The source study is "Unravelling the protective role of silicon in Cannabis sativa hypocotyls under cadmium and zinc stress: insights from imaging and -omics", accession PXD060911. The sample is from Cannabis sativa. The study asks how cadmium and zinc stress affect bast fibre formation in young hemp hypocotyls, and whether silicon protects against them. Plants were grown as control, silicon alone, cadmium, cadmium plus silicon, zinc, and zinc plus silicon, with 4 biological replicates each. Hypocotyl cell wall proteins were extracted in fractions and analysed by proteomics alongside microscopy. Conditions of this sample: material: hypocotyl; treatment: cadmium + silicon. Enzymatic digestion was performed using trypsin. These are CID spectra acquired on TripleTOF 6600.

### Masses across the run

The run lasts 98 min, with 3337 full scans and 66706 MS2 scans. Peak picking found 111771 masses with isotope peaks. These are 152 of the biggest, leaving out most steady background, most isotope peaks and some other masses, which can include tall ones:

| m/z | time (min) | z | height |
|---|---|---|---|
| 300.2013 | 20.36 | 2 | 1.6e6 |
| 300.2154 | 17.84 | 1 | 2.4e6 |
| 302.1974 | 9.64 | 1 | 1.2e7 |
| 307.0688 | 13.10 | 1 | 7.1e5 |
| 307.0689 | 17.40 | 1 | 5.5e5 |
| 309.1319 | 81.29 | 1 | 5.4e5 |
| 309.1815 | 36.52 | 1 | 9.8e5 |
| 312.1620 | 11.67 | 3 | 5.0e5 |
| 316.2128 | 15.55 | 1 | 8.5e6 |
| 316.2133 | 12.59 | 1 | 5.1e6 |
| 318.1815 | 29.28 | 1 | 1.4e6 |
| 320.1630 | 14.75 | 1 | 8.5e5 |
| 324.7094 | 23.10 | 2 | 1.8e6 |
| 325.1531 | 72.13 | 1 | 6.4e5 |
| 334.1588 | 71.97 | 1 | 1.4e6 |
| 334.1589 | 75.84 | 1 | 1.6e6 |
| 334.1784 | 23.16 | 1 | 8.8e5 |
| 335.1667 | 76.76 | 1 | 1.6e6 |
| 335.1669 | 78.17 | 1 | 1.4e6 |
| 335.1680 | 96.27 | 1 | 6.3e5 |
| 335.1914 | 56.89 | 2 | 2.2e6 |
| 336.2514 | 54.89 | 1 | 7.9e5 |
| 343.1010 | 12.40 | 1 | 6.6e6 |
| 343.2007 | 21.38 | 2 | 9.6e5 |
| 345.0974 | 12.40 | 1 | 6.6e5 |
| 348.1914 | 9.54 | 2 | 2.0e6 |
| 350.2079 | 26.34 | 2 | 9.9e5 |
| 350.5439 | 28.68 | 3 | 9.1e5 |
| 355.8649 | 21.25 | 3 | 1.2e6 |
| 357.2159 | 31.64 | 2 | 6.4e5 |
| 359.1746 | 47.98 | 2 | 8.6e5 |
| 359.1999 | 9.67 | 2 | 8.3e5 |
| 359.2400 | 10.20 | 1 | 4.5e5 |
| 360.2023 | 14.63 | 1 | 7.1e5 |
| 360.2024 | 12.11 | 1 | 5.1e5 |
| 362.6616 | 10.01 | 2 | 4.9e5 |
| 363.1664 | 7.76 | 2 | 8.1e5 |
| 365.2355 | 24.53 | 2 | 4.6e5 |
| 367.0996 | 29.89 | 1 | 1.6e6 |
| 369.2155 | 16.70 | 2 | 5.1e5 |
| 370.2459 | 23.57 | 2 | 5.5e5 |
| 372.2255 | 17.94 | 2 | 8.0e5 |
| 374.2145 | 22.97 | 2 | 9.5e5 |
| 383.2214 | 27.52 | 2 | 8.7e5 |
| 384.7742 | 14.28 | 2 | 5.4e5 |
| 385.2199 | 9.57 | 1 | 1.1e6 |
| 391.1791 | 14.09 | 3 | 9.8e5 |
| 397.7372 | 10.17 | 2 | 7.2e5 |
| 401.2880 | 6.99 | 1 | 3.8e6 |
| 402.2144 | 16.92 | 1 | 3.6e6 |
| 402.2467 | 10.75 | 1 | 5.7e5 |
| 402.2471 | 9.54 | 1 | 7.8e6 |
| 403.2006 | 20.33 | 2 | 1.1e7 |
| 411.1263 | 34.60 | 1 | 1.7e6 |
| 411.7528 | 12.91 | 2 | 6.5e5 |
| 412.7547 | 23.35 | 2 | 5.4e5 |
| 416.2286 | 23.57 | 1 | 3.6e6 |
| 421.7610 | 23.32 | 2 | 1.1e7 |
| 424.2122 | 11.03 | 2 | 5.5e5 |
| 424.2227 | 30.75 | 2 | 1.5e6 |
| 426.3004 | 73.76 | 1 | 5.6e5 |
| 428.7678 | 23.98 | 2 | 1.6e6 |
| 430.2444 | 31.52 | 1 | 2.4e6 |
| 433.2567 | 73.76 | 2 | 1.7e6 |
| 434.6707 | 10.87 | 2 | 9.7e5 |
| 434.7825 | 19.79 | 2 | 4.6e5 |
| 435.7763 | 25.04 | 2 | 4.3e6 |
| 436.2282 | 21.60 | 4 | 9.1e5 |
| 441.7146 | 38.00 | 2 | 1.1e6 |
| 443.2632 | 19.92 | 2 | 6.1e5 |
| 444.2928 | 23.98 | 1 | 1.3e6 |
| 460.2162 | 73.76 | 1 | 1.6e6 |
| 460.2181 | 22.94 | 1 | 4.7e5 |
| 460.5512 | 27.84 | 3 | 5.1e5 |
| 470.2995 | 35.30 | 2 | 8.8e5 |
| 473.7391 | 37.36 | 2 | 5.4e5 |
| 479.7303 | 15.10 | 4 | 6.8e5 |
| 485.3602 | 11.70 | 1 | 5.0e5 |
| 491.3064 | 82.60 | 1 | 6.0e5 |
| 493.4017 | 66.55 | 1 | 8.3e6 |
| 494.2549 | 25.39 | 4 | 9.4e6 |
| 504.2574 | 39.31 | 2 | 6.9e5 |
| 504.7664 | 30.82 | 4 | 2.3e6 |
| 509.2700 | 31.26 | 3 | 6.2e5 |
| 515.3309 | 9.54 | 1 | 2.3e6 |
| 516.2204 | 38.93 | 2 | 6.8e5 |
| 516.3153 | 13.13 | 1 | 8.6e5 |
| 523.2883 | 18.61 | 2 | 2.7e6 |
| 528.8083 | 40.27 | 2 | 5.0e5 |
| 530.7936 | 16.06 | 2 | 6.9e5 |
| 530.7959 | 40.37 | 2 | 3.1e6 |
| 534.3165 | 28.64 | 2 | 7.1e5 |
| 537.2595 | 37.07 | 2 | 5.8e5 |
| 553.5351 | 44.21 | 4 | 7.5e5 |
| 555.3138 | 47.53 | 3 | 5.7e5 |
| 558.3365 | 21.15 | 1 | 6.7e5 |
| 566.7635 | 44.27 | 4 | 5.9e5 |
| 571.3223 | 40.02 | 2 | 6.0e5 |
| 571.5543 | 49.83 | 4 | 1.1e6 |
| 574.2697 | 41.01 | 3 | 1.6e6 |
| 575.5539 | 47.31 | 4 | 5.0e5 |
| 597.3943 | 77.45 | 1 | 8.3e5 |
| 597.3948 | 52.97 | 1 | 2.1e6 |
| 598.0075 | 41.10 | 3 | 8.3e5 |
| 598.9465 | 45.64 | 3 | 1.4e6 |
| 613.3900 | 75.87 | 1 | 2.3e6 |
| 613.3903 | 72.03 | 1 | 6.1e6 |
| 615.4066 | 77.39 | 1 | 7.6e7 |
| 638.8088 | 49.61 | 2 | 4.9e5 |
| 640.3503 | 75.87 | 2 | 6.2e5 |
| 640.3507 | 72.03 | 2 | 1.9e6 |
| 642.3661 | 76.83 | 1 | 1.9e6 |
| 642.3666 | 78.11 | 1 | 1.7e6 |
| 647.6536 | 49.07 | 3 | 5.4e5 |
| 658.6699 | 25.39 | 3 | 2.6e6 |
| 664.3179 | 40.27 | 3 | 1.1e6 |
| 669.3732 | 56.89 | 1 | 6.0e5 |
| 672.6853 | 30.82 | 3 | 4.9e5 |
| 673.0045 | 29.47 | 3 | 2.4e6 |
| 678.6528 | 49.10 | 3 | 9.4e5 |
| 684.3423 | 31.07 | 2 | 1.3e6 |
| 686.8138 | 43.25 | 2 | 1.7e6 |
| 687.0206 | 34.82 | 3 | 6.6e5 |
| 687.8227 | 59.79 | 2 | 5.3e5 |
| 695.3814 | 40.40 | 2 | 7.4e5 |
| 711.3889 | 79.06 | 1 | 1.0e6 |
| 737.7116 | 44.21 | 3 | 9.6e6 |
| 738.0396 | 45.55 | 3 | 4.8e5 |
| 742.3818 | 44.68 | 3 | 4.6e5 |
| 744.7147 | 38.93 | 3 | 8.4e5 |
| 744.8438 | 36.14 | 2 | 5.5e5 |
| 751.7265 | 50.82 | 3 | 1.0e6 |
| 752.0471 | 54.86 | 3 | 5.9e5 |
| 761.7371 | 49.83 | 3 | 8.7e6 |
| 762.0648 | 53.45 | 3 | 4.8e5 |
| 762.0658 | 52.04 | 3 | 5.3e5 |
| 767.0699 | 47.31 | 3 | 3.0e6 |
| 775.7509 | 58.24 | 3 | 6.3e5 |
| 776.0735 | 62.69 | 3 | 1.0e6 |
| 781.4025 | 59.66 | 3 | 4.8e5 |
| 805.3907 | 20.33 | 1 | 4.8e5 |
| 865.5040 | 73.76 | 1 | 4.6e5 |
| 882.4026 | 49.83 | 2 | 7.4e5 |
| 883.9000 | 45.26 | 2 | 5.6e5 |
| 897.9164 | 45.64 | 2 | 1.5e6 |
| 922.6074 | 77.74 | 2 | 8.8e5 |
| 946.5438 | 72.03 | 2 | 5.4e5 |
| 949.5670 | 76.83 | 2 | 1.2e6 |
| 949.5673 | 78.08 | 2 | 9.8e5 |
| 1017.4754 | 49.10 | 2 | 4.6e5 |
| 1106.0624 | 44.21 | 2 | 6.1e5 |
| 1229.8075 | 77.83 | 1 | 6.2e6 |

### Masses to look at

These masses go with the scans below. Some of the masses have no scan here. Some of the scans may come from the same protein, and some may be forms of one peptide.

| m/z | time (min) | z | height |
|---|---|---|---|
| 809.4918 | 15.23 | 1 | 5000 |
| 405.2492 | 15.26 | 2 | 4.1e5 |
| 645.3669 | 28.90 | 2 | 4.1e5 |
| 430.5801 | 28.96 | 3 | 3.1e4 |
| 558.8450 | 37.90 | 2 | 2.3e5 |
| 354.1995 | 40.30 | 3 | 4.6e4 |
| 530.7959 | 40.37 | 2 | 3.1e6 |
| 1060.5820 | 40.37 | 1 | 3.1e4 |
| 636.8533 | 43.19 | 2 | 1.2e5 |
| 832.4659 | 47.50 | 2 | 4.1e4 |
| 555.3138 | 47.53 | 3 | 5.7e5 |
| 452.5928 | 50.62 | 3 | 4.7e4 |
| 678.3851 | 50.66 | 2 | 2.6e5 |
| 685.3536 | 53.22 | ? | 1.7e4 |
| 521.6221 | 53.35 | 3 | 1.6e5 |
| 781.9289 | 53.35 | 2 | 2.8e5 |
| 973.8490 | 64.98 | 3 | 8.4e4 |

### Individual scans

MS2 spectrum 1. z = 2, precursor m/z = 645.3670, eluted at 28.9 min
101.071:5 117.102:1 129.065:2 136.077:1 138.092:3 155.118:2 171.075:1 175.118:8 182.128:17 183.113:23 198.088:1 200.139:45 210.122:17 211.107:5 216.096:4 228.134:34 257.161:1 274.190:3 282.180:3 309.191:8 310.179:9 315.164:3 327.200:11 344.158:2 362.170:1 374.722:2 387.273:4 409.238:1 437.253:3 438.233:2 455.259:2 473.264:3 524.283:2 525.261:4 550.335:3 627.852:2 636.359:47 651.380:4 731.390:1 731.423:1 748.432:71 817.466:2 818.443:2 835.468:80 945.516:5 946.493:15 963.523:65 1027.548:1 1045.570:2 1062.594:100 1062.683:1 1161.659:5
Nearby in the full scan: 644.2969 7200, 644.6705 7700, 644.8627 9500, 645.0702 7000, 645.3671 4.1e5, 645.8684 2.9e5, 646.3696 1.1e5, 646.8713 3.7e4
Shortlist:
#1 QVVQSPTYIVR: secure, 99%
Peak labels: 175.12 [y1+], 274.19 [y2+], 387.27 [y3+], 550.34 [y4+], 651.38 [y5+], 748.43 [y6+], 374.72 [y6++], 835.47 [y7+], 963.52 [y8+], 1062.59 [y9+], 1161.66 [y10+], 228.13 [b2+], 327.20 [b3+], 455.26 [b4+], 257.16 [y2-NH3+], 817.47 [y7-H2O+], 818.44 [y7-NH3+], 409.24 [y7-H2O++], 945.52 [y8-H2O+], 946.49 [y8-NH3+], 473.26 [y8-H2O++], 1045.57 [y9-NH3+], 210.12 [b2-H2O+], 211.11 [b2-NH3+], 309.19 [b3-H2O+], 310.18 [b3-NH3+], 437.25 [b4-H2O+], 438.23 [b4-NH3+], 524.28 [b5-H2O+], 525.26 [b5-NH3+], 101.07 [a1+], 200.14 [a2+], 636.36 [precursor-H2O++], 198.09 [internal-QS-H2O], 216.10 [internal-QS], 315.16 [internal-VQS], 344.16 [internal-PTY-H2O], 362.17 [internal-PTY], 136.08 [imm. Y]

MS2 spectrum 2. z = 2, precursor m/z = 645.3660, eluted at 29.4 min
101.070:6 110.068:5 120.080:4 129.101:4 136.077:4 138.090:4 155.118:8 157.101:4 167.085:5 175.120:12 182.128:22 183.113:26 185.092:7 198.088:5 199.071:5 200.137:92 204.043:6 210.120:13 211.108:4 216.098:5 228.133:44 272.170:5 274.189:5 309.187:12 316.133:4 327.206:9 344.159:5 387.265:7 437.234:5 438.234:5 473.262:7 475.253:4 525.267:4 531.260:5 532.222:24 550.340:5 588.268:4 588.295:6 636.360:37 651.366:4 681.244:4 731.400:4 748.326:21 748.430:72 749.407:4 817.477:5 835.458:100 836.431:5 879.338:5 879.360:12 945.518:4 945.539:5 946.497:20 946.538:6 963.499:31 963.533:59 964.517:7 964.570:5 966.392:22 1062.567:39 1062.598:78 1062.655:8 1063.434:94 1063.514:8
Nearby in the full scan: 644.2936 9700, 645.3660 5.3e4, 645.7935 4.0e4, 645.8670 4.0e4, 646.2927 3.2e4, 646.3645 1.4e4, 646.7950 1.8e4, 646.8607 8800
Same precursor as scan 1. The peaks in common include scan 1's y1+, y2+, y3+, y4+, y6+, y7+, y8+ and y9+.
Shortlist:
#1 QVVQSPTYIVR: secure, 99%
Peak labels: 175.12 [y1+], 274.19 [y2+], 387.27 [y3+], 550.34 [y4+], 748.43 [y6+], 835.46 [y7+], 963.53 [y8+], 1062.60 [y9+], 228.13 [b2+], 327.21 [b3+], 731.40 [y6-NH3+], 945.52 [y8-H2O+], 946.50 [y8-NH3+], 473.26 [y8-H2O++], 210.12 [b2-H2O+], 211.11 [b2-NH3+], 309.19 [b3-H2O+], 438.23 [b4-NH3+], 525.27 [b5-NH3+], 101.07 [a1+], 200.14 [a2+], 636.36 [precursor-H2O++], 185.09 [internal-SP], 198.09 [internal-QS-H2O], 216.10 [internal-QS], 136.08 [imm. Y]

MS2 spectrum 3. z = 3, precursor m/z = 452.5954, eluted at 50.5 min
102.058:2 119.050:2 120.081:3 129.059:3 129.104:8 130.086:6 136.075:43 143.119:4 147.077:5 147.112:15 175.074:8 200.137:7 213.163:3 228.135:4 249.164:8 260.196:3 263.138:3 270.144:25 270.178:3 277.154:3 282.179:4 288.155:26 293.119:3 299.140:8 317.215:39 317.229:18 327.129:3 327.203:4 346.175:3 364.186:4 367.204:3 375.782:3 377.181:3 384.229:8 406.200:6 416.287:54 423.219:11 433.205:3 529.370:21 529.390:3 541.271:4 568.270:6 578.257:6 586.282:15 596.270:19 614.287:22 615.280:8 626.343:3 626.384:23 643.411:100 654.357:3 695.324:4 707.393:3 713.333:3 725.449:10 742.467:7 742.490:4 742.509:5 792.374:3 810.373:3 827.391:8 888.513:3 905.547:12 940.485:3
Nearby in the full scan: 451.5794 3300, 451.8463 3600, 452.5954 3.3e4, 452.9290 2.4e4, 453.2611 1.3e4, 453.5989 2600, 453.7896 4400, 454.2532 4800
Shortlist:
#1 SSLYYVNLVGIK: secure, 99%
Peak labels: 147.11 [y1+], 260.20 [y2+], 317.22 [y3+], 416.29 [y4+], 529.37 [y5+], 643.41 [y6+], 742.49 [y7+], 905.55 [y8+], 175.07 [b2+], 288.16 [b3+], 614.29 [b5+], 827.39 [b7+], 940.49 [b8+], 129.10 [y1-H2O+], 130.09 [y1-NH3+], 200.14 [y4-NH3++], 626.38 [y6-NH3+], 725.45 [y7-NH3+], 888.51 [y8-NH3+], 626.34 [y11-NH3++], 270.14 [b3-H2O+], 433.21 [b4-H2O+], 596.27 [b5-H2O+], 810.37 [b7-NH3+], 147.08 [a2+], 586.28 [a5+], 228.14 [internal-NL], 263.14 [internal-YV], 277.15 [internal-LY], 327.20 [internal-VNL], 346.18 [internal-SLY-H2O], 364.19 [internal-SLY], 377.18 [internal-YVN], 136.08 [imm. Y]

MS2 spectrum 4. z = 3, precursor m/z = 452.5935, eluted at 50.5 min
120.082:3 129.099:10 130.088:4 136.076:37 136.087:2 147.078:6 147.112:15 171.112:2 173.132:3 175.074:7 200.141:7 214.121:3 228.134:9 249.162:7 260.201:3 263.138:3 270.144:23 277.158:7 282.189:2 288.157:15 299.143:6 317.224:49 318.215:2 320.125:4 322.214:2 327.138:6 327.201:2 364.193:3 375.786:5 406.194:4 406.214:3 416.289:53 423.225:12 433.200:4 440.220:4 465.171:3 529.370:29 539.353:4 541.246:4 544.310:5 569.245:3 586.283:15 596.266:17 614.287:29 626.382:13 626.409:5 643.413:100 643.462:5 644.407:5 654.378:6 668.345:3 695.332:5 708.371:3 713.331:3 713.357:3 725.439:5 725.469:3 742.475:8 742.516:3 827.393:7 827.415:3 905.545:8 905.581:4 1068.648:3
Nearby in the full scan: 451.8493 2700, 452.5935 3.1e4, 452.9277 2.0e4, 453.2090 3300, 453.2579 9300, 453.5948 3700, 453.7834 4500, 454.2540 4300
Same precursor as scan 3 and at about the same time. Recurring here: scan 3's y1+, y2+, y3+, y4+, y5+, y6+, y7+ and y8+.
Shortlist:
#1 SSLYYVNLVGIK: secure, 99%
Peak labels: 147.11 [y1+], 260.20 [y2+], 317.22 [y3+], 416.29 [y4+], 529.37 [y5+], 643.41 [y6+], 322.21 [y6++], 742.48 [y7+], 905.55 [y8+], 175.07 [b2+], 288.16 [b3+], 614.29 [b5+], 713.36 [b6+], 827.39 [b7+], 130.09 [y1-NH3+], 626.38 [y6-NH3+], 725.47 [y7-NH3+], 270.14 [b3-H2O+], 433.20 [b4-H2O+], 596.27 [b5-H2O+], 695.33 [b6-H2O+], 147.08 [a2+], 171.11 [internal-GI], 200.14 [internal-NL-CO], 214.12 [internal-VN], 228.13 [internal-NL], 249.16 [internal-LY-CO], 263.14 [internal-YV], 277.16 [internal-LY], 327.14 [internal-YY], 440.22 [internal-LYY], 136.08 [imm. Y]

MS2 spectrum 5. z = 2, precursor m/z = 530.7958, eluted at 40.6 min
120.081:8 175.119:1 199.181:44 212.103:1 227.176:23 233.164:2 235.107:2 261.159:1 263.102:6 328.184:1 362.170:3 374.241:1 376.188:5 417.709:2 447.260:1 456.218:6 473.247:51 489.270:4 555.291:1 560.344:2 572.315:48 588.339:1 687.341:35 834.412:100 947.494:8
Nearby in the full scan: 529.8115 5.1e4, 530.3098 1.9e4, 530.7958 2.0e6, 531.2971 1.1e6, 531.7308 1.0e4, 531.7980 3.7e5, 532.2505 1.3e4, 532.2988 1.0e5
Shortlist:
#1 LLFDVPNSR: secure, 99%
Peak labels: 175.12 [y1+], 473.25 [y4+], 572.32 [y5+], 687.34 [y6+], 834.41 [y7+], 417.71 [y7++], 947.49 [y8+], 227.18 [b2+], 374.24 [b3+], 489.27 [b4+], 588.34 [b5+], 456.22 [y4-NH3+], 555.29 [y5-NH3+], 199.18 [a2+], 560.34 [a5+], 212.10 [internal-PN], 233.16 [internal-LF-CO], 235.11 [internal-FD-CO], 261.16 [internal-LF], 263.10 [internal-FD], 362.17 [internal-FDV], 376.19 [internal-LFD], 120.08 [imm. F]

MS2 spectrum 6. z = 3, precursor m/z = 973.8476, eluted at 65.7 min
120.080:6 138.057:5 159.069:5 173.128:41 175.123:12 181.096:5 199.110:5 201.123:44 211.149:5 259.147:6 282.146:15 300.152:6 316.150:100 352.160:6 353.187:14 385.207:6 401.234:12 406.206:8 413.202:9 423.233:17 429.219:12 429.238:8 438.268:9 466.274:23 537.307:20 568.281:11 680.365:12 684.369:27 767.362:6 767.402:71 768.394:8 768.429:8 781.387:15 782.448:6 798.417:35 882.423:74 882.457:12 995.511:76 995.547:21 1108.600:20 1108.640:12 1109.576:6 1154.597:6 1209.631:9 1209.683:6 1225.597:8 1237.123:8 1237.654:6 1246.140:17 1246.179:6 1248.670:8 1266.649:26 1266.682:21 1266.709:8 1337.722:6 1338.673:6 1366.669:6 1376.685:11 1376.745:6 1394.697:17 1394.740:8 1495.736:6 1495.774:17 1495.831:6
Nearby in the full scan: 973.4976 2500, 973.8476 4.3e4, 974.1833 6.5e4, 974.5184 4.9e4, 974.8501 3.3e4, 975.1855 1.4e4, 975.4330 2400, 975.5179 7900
Shortlist:
#1 TVDIPPSALAFNPTTGAGTIIDSGTVFTR: secure, 99%
Peak labels: 423.23 [y3+], 680.37 [y6+], 767.40 [y7+], 882.42 [y8+], 995.51 [y9+], 1108.60 [y10+], 1209.63 [y11+], 1266.68 [y12+], 1337.72 [y13+], 1394.74 [y14+], 1495.77 [y15+], 1246.14 [y25++], 201.12 [b2+], 316.15 [b3+], 429.24 [b4+], 406.21 [y3-NH3+], 1248.67 [y12-H2O+], 1237.12 [y25-H2O++], 1237.65 [y25-NH3++], 173.13 [a2+], 282.15 [internal-PPS], 300.15 [internal-PTT], 120.08 [imm. F]

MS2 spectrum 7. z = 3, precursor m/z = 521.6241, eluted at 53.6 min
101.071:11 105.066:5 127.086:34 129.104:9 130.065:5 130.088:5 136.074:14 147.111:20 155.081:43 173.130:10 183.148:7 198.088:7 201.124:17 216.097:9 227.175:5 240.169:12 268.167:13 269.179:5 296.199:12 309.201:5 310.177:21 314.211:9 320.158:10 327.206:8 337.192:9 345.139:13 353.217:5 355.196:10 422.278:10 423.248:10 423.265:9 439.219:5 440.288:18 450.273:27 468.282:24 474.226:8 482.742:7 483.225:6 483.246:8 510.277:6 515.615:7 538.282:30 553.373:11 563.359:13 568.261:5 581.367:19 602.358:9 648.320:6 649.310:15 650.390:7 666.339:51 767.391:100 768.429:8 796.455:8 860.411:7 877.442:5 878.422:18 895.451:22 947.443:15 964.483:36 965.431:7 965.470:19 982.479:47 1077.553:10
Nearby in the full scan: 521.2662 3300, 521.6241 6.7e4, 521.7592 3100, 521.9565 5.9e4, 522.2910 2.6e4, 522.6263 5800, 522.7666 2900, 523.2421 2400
Shortlist:
#1 GPLSLLSQTQDLYK: secure, 99%
Peak labels: 147.11 [y1+], 310.18 [y2+], 423.27 [y3+], 538.28 [y4+], 666.34 [y5+], 767.39 [y6+], 895.45 [y7+], 982.48 [y8+], 155.08 [b2+], 268.17 [b3+], 355.20 [b4+], 468.28 [b5+], 581.37 [b6+], 796.46 [b8+], 130.09 [y1-NH3+], 649.31 [y5-NH3+], 877.44 [y7-H2O+], 878.42 [y7-NH3+], 439.22 [y7-H2O++], 964.48 [y8-H2O+], 965.47 [y8-NH3+], 482.74 [y8-H2O++], 483.23 [y8-NH3++], 1077.55 [y9-H2O+], 337.19 [b4-H2O+], 450.27 [b5-H2O+], 563.36 [b6-H2O+], 650.39 [b7-H2O+], 127.09 [a2+], 240.17 [a3+], 440.29 [a5+], 553.37 [a6+], 515.62 [precursor-H2O+++], 173.13 [internal-LS-CO], 198.09 [internal-SQ-H2O], 201.12 [internal-LS], 216.10 [internal-SQ], 227.18 [internal-LL], 345.14 [internal-TQD], 101.07 [imm. Q], 136.07 [imm. Y], 483.25 [y8-H2O++ M+1]

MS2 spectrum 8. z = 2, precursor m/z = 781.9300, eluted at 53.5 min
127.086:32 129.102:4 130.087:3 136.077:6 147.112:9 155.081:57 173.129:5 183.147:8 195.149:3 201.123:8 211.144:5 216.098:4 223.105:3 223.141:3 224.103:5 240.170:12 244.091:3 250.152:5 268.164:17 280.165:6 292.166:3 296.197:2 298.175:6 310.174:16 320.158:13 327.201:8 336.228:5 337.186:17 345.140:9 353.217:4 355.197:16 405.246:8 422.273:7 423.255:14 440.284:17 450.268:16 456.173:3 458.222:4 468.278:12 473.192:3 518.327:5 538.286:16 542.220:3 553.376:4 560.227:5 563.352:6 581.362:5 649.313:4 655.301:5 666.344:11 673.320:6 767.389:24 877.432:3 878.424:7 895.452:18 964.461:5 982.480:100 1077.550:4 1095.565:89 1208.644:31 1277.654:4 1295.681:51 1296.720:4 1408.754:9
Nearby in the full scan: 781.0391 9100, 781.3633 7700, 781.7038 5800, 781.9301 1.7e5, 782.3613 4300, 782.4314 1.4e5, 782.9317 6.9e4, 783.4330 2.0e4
Same neutral mass as scan 7, in a different charge state and at about the same time. Recurring here: that scan's y1+, y2+, y3+, y4+, y5+, y6+, y7+ and y8+.
Shortlist:
#1 GPLSLLSQTQDLYK: secure, 99%
Peak labels: 147.11 [y1+], 310.17 [y2+], 423.26 [y3+], 538.29 [y4+], 666.34 [y5+], 767.39 [y6+], 895.45 [y7+], 982.48 [y8+], 1095.57 [y9+], 1208.64 [y10+], 1295.68 [y11+], 1408.75 [y12+], 155.08 [b2+], 268.16 [b3+], 355.20 [b4+], 468.28 [b5+], 581.36 [b6+], 129.10 [y1-H2O+], 130.09 [y1-NH3+], 292.17 [y2-H2O+], 405.25 [y3-H2O+], 649.31 [y5-NH3+], 877.43 [y7-H2O+], 878.42 [y7-NH3+], 964.46 [y8-H2O+], 1077.55 [y9-H2O+], 1277.65 [y11-H2O+], 250.15 [b3-H2O+], 337.19 [b4-H2O+], 450.27 [b5-H2O+], 563.35 [b6-H2O+], 127.09 [a2+], 240.17 [a3+], 327.20 [a4+], 440.28 [a5+], 173.13 [internal-LS-CO], 183.15 [internal-PL-CO], 201.12 [internal-LS], 211.14 [internal-PL], 216.10 [internal-SQ], 244.09 [internal-QD], 280.17 [internal-PLS-H2O], 298.18 [internal-PLS], 345.14 [internal-TQD], 458.22 [internal-TQDL], 136.08 [imm. Y]

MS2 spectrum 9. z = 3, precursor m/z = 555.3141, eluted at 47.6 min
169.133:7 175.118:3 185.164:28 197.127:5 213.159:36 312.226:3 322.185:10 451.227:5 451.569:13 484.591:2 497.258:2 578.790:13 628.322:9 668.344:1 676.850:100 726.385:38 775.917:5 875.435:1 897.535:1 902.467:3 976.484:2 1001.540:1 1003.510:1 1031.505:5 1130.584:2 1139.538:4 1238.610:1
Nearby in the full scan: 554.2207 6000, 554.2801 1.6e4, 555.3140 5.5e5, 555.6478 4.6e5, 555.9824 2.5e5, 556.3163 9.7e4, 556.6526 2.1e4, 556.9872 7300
Shortlist:
#1 LVVPVYTAVRDEFR: secure, 99%
Peak labels: 175.12 [y1+], 322.19 [y2+], 451.23 [y3+], 497.26 [y8++], 578.79 [y9++], 628.32 [y10++], 676.85 [y11++], 451.57 [y11+++], 726.39 [y12++], 484.59 [y12+++], 775.92 [y13++], 213.16 [b2+], 312.23 [b3+], 875.44 [y7-NH3+], 976.48 [y8-NH3+], 1139.54 [y9-NH3+], 1238.61 [y10-NH3+], 668.34 [y11-NH3++], 185.16 [a2+], 169.13 [internal-VP-CO], 197.13 [internal-VP]

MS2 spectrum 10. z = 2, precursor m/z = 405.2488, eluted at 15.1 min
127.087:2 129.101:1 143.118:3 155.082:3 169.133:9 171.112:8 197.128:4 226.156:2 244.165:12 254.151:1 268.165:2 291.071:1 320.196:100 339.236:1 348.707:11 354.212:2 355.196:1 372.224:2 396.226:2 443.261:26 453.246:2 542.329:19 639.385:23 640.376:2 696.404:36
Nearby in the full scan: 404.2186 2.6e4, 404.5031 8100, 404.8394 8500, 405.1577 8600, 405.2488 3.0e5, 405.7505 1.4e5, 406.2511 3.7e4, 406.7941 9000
Shortlist:
#1 LGPVAQPK: secure, 99%
Peak labels: 244.17 [y2+], 372.22 [y3+], 443.26 [y4+], 542.33 [y5+], 639.39 [y6+], 320.20 [y6++], 696.40 [y7+], 348.71 [y7++], 171.11 [b2+], 268.17 [b3+], 129.10 [y1-H2O+], 226.16 [y2-H2O+], 354.21 [y3-H2O+], 355.20 [y3-NH3+], 143.12 [a2+], 127.09 [internal-GP-CO], 155.08 [internal-GP], 169.13 [internal-PV-CO], 197.13 [internal-PV], 254.15 [internal-GPV], 396.23 [internal-PVAQ]

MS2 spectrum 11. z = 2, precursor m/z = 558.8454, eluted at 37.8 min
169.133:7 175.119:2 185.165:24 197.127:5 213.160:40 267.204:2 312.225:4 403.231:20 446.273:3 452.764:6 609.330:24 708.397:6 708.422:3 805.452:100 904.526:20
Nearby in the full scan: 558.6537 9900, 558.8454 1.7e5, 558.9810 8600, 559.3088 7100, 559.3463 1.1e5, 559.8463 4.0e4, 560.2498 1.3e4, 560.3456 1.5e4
Against scan 9, the neutral mass is about 547.24 Da lighter. The peaks in common include scan 9's b2+, b3+ and y1+. Moved by the same mass, divided by the ion's charge: that scan's y11++ to 403.23 (y7++ here), y12++ to 452.76 (y8++ here).
Shortlist:
#1 LVVPVYTAVR: secure, 99%
Peak labels: 175.12 [y1+], 446.27 [y4+], 609.33 [y5+], 708.40 [y6+], 805.45 [y7+], 403.23 [y7++], 904.53 [y8+], 452.76 [y8++], 213.16 [b2+], 312.23 [b3+], 185.17 [a2+], 169.13 [internal-VP-CO], 197.13 [internal-VP]

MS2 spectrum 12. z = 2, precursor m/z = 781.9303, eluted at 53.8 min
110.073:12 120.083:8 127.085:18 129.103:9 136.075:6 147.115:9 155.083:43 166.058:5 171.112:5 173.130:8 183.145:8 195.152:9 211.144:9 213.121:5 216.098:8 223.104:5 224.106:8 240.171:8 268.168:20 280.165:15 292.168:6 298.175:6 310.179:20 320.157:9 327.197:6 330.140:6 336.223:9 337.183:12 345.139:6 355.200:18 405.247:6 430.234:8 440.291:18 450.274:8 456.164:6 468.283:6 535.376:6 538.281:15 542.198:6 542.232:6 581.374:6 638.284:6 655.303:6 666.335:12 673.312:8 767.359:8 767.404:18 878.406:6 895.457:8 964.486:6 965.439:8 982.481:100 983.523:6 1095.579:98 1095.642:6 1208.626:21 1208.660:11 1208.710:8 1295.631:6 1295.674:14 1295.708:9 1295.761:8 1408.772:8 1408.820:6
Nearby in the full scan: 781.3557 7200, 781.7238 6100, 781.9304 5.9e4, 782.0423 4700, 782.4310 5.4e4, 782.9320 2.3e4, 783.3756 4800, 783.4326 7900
Same precursor as scan 8 and at about the same time. Shared peaks include scan 8's y5+, y6+, y7+, y8+, y9+, y10+, y11+ and y12+.
Shortlist:
#1 GPLSLLSQTQDLYK: secure, 99%
Peak labels: 147.12 [y1+], 310.18 [y2+], 538.28 [y4+], 666.34 [y5+], 767.40 [y6+], 895.46 [y7+], 982.48 [y8+], 1095.58 [y9+], 1208.66 [y10+], 1295.67 [y11+], 1408.77 [y12+], 155.08 [b2+], 268.17 [b3+], 355.20 [b4+], 468.28 [b5+], 581.37 [b6+], 129.10 [y1-H2O+], 292.17 [y2-H2O+], 964.49 [y8-H2O+], 965.44 [y8-NH3+], 337.18 [b4-H2O+], 450.27 [b5-H2O+], 127.09 [a2+], 240.17 [a3+], 440.29 [a5+], 211.14 [internal-PL], 216.10 [internal-SQ], 280.17 [internal-PLS-H2O], 298.18 [internal-PLS], 430.23 [internal-LSQT], 136.08 [imm. Y]

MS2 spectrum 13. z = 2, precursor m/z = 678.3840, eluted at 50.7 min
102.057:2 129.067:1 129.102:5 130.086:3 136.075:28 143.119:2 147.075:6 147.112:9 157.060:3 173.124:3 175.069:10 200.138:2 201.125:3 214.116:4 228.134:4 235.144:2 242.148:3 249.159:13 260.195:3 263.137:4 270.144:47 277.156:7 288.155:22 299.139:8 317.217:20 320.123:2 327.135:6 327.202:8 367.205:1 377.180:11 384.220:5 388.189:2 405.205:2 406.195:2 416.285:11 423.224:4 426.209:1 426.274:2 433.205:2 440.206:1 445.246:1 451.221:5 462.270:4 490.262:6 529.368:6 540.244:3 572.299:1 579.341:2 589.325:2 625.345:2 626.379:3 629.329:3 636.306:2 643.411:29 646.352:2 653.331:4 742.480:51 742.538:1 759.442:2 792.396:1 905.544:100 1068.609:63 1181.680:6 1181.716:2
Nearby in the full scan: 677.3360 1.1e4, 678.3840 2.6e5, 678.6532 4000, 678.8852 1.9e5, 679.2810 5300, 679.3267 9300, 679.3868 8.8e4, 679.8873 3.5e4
The same neutral mass as scan 4, at another charge and at about the same time. Shared peaks include scan 4's y1+, y2+, y3+, y4+, y5+, y6+, y7+ and y8+.
Shortlist:
#1 SSLYYVNLVGIK: secure, 99%
Peak labels: 147.11 [y1+], 260.20 [y2+], 317.22 [y3+], 416.29 [y4+], 529.37 [y5+], 643.41 [y6+], 742.48 [y7+], 905.54 [y8+], 1068.61 [y9+], 1181.68 [y10+], 175.07 [b2+], 288.16 [b3+], 451.22 [b4+], 129.10 [y1-H2O+], 130.09 [y1-NH3+], 626.38 [y6-NH3+], 157.06 [b2-H2O+], 270.14 [b3-H2O+], 433.21 [b4-H2O+], 147.08 [a2+], 423.22 [a4+], 200.14 [internal-NL-CO], 214.12 [internal-VN], 228.13 [internal-NL], 235.14 [internal-YV-CO], 263.14 [internal-YV], 299.14 [internal-YY-CO], 327.14 [internal-YY], 327.20 [internal-VNL], 377.18 [internal-YVN], 384.22 [internal-NLVG], 490.26 [internal-YVNL], 540.24 [internal-YYVN], 136.08 [imm. Y]

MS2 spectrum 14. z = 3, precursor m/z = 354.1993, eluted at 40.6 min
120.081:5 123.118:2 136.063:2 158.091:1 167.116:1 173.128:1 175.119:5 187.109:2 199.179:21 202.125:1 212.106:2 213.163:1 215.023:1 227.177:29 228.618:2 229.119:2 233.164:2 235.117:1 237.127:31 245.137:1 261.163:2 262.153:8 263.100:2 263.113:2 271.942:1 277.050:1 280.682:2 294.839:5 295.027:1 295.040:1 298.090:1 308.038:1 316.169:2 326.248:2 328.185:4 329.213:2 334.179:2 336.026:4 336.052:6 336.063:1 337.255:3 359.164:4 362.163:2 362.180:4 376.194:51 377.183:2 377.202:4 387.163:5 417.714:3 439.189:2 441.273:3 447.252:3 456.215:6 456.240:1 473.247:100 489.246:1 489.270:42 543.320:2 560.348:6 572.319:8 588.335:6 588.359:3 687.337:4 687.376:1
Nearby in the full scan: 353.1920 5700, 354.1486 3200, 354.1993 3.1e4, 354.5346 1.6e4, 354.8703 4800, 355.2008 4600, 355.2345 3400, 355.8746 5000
Same neutral mass as scan 5, at another charge and at about the same time. The peaks in common include scan 5's b2+, b4+, b5+, y1+, y4+, y5+, y6+ and y7++.
Shortlist:
#1 LLFDVPNSR: secure, 99%
Peak labels: 175.12 [y1+], 262.15 [y2+], 376.19 [y3+], 473.25 [y4+], 237.13 [y4++], 572.32 [y5+], 687.34 [y6+], 417.71 [y7++], 227.18 [b2+], 489.27 [b4+], 588.34 [b5+], 158.09 [y1-NH3+], 359.16 [y3-NH3+], 456.22 [y4-NH3+], 228.62 [y4-NH3++], 199.18 [a2+], 560.35 [a5+], 120.08 [imm. F]

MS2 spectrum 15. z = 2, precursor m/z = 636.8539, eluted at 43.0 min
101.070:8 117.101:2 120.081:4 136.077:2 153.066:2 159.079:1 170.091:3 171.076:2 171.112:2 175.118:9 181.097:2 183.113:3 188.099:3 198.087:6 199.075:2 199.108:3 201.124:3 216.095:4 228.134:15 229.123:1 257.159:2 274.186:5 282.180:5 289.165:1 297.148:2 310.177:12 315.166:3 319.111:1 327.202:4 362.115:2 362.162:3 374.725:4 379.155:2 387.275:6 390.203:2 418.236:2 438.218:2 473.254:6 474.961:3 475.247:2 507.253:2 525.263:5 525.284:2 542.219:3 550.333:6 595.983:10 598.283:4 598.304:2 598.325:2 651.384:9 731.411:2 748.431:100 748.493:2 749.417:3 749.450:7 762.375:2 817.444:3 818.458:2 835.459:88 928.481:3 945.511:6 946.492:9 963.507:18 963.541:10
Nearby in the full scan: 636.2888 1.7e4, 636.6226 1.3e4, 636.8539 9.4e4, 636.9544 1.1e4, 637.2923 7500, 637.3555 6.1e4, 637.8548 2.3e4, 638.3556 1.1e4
Against scan 2, this peptide measures about 17.02 Da lighter. Recurring here: that scan's y1+, y2+, y3+, y4+, y6+, y7+ and y8+. Moved by the same mass: scan 2's b3+ to 310.18.
Shortlist:
#1 [Gln->pyro-Glu]-QVVQSPTYIVR: secure, 99%
Peak labels: 175.12 [y1+], 274.19 [y2+], 387.28 [y3+], 550.33 [y4+], 651.38 [y5+], 748.43 [y6+], 374.73 [y6++], 835.46 [y7+], 418.24 [y7++], 963.54 [y8+], 310.18 [b3+], 525.26 [b5+], 257.16 [y2-NH3+], 731.41 [y6-NH3+], 817.44 [y7-H2O+], 945.51 [y8-H2O+], 946.49 [y8-NH3+], 473.25 [y8-H2O++], 507.25 [b5-H2O+], 183.11 [a2+], 282.18 [a3+], 171.11 [internal-PT-CO], 181.10 [internal-PT-H2O], 198.09 [internal-QS-H2O], 199.11 [internal-PT], 216.10 [internal-QS], 228.13 [internal-VQ], 315.17 [internal-VQS], 327.20 [internal-VVQ], 101.07 [imm. Q], 136.08 [imm. Y]

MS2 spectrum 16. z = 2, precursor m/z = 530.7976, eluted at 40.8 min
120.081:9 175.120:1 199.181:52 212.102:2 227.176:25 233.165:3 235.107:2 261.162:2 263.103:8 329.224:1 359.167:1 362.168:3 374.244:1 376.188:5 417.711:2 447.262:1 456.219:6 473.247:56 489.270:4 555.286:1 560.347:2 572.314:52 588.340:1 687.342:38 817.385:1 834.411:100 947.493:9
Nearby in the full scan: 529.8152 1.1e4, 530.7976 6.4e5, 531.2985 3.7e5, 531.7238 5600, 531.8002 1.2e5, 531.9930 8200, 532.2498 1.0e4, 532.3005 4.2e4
Same precursor as scan 5 and at about the same time. The peaks in common include that scan's b5+, y1+, y4+, y5+, y6+, y7+, y7++ and y8+.
Shortlist:
#1 LLFDVPNSR: secure, 99%
Peak labels: 175.12 [y1+], 473.25 [y4+], 572.31 [y5+], 687.34 [y6+], 834.41 [y7+], 417.71 [y7++], 947.49 [y8+], 227.18 [b2+], 374.24 [b3+], 489.27 [b4+], 588.34 [b5+], 359.17 [y3-NH3+], 456.22 [y4-NH3+], 555.29 [y5-NH3+], 817.39 [y7-NH3+], 199.18 [a2+], 560.35 [a5+], 212.10 [internal-PN], 233.17 [internal-LF-CO], 235.11 [internal-FD-CO], 261.16 [internal-LF], 263.10 [internal-FD], 376.19 [internal-LFD], 120.08 [imm. F]

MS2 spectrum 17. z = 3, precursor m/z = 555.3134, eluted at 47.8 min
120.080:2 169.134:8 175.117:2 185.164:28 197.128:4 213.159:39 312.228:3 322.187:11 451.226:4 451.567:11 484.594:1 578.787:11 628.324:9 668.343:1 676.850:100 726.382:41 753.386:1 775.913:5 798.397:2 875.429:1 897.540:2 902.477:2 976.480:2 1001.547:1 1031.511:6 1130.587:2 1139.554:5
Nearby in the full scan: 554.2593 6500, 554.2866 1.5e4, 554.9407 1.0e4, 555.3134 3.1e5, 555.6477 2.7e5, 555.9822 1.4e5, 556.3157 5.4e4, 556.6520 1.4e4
The same precursor as scan 9 and at about the same time. Shared peaks include that scan's y3+, y9++, y10++, y11++, y11+++, y12++, y12+++ and y13++.
Shortlist:
#1 LVVPVYTAVRDEFR: secure, 99%
Peak labels: 175.12 [y1+], 322.19 [y2+], 451.23 [y3+], 578.79 [y9++], 628.32 [y10++], 676.85 [y11++], 451.57 [y11+++], 726.38 [y12++], 484.59 [y12+++], 775.91 [y13++], 213.16 [b2+], 312.23 [b3+], 875.43 [y7-NH3+], 976.48 [y8-NH3+], 1139.55 [y9-NH3+], 668.34 [y11-NH3++], 185.16 [a2+], 169.13 [internal-VP-CO], 197.13 [internal-VP], 120.08 [imm. F]

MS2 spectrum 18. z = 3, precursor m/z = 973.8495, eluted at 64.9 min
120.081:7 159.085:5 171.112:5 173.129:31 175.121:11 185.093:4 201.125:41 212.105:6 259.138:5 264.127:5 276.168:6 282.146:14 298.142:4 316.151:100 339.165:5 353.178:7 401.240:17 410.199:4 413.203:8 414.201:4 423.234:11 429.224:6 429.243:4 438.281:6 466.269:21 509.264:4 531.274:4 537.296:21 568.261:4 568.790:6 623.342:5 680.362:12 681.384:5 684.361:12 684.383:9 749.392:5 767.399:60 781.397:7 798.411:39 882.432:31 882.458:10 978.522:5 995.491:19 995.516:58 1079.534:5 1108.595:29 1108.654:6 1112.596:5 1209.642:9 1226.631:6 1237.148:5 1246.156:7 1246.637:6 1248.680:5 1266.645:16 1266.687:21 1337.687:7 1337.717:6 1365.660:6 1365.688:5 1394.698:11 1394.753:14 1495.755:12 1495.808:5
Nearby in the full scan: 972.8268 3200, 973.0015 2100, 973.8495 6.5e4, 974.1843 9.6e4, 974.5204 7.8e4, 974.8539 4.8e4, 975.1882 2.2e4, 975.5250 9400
Same precursor as scan 6. Shared peaks include scan 6's y9+, y10+, y11+, y12+, y13+, y14+, y15+ and y25++.
Shortlist:
#1 TVDIPPSALAFNPTTGAGTIIDSGTVFTR: secure, 99%
Peak labels: 175.12 [y1+], 276.17 [y2+], 423.23 [y3+], 680.36 [y6+], 767.40 [y7+], 882.43 [y8+], 995.52 [y9+], 1108.60 [y10+], 1209.64 [y11+], 1266.69 [y12+], 1337.72 [y13+], 1394.75 [y14+], 1495.76 [y15+], 1246.16 [y25++], 201.13 [b2+], 316.15 [b3+], 623.34 [b6+], 781.40 [b8+], 1112.60 [b11+], 1226.63 [b12+], 259.14 [y2-NH3+], 749.39 [y7-H2O+], 1248.68 [y12-H2O+], 1237.15 [y25-H2O++], 298.14 [b3-H2O+], 173.13 [a2+], 185.09 [internal-PS], 212.11 [internal-NP], 282.15 [internal-PPS], 414.20 [internal-NPTT], 466.27 [internal-PPSAL], 120.08 [imm. F]

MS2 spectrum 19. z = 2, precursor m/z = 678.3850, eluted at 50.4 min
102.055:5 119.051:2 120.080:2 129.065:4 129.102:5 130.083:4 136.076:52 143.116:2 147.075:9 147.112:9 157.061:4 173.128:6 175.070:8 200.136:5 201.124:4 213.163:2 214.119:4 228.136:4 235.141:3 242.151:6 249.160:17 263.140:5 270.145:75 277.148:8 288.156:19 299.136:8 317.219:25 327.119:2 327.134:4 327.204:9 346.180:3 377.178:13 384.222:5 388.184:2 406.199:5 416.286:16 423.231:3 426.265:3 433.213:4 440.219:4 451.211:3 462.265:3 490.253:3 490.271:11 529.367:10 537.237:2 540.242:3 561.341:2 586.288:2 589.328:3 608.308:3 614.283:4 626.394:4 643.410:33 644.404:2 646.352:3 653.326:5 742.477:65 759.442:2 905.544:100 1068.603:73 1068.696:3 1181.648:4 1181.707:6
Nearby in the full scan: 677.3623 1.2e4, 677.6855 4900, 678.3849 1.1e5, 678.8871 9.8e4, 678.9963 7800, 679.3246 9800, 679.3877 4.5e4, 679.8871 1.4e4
The same precursor as scan 13 and at about the same time. Shared peaks include that scan's y1+, y3+, y4+, y5+, y6+, y7+, y8+ and y9+.
Shortlist:
#1 SSLYYVNLVGIK: secure, 99%
Peak labels: 147.11 [y1+], 317.22 [y3+], 416.29 [y4+], 529.37 [y5+], 643.41 [y6+], 742.48 [y7+], 905.54 [y8+], 1068.60 [y9+], 1181.71 [y10+], 175.07 [b2+], 288.16 [b3+], 451.21 [b4+], 614.28 [b5+], 129.10 [y1-H2O+], 130.08 [y1-NH3+], 626.39 [y6-NH3+], 157.06 [b2-H2O+], 270.15 [b3-H2O+], 433.21 [b4-H2O+], 147.08 [a2+], 586.29 [a5+], 173.13 [internal-SL-CO], 201.12 [internal-SL], 214.12 [internal-VN], 235.14 [internal-YV-CO], 263.14 [internal-YV], 299.14 [internal-YY-CO], 327.13 [internal-YY], 377.18 [internal-YVN], 384.22 [internal-NLVG], 440.22 [internal-LYY], 540.24 [internal-YYVN], 136.08 [imm. Y]

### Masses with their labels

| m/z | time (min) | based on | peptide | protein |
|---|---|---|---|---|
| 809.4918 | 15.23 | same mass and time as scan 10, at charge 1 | LGPVAQPK | Peptidase A1 domain-containing protein (A0A803NSL1) |
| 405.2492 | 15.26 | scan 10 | LGPVAQPK | Peptidase A1 domain-containing protein (A0A803NSL1) |
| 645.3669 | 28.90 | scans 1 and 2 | QVVQSPTYIVR | Peptidase A1 domain-containing protein (A0A803NSL1) |
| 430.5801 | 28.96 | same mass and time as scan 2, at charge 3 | QVVQSPTYIVR | Peptidase A1 domain-containing protein (A0A803NSL1) |
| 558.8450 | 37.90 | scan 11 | LVVPVYTAVR | Peptidase A1 domain-containing protein (A0A803NSL1) |
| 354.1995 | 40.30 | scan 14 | LLFDVPNSR | Peptidase A1 domain-containing protein (A0A803NSL1) |
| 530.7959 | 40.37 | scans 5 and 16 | LLFDVPNSR | Peptidase A1 domain-containing protein (A0A803NSL1) |
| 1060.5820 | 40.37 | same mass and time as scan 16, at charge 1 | LLFDVPNSR | Peptidase A1 domain-containing protein (A0A803NSL1) |
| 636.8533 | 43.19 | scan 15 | [Gln->pyro-Glu]-QVVQSPTYIVR | Peptidase A1 domain-containing protein (A0A803NSL1) |
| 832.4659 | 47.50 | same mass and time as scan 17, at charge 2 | LVVPVYTAVRDEFR | Peptidase A1 domain-containing protein (A0A803NSL1) |
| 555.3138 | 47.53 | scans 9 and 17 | LVVPVYTAVRDEFR | Peptidase A1 domain-containing protein (A0A803NSL1) |
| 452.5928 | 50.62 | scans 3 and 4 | SSLYYVNLVGIK | Peptidase A1 domain-containing protein (A0A803NSL1) |
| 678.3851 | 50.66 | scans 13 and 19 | SSLYYVNLVGIK | Peptidase A1 domain-containing protein (A0A803NSL1) |
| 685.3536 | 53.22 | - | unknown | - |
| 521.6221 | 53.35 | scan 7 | GPLSLLSQTQDLYK | Peptidase A1 domain-containing protein (A0A803NSL1) |
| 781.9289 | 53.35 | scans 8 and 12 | GPLSLLSQTQDLYK | Peptidase A1 domain-containing protein (A0A803NSL1) |
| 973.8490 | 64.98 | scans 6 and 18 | TVDIPPSALAFNPTTGAGTIIDSGTVFTR | Peptidase A1 domain-containing protein (A0A803NSL1) |

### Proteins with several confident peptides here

- Scans 1, 2, 3, 4, 5, 6, 7, 8, 9, 10, 11, 12, 13, 14, 15, 16, 17, 18 and 19: 8 peptides of Peptidase A1 domain-containing protein (LOC115705455, A0A803NSL1). These scans cover residues 96-106, 227-240, 261-268, 282-293, 298-340 and 421-429 of its 438 residues.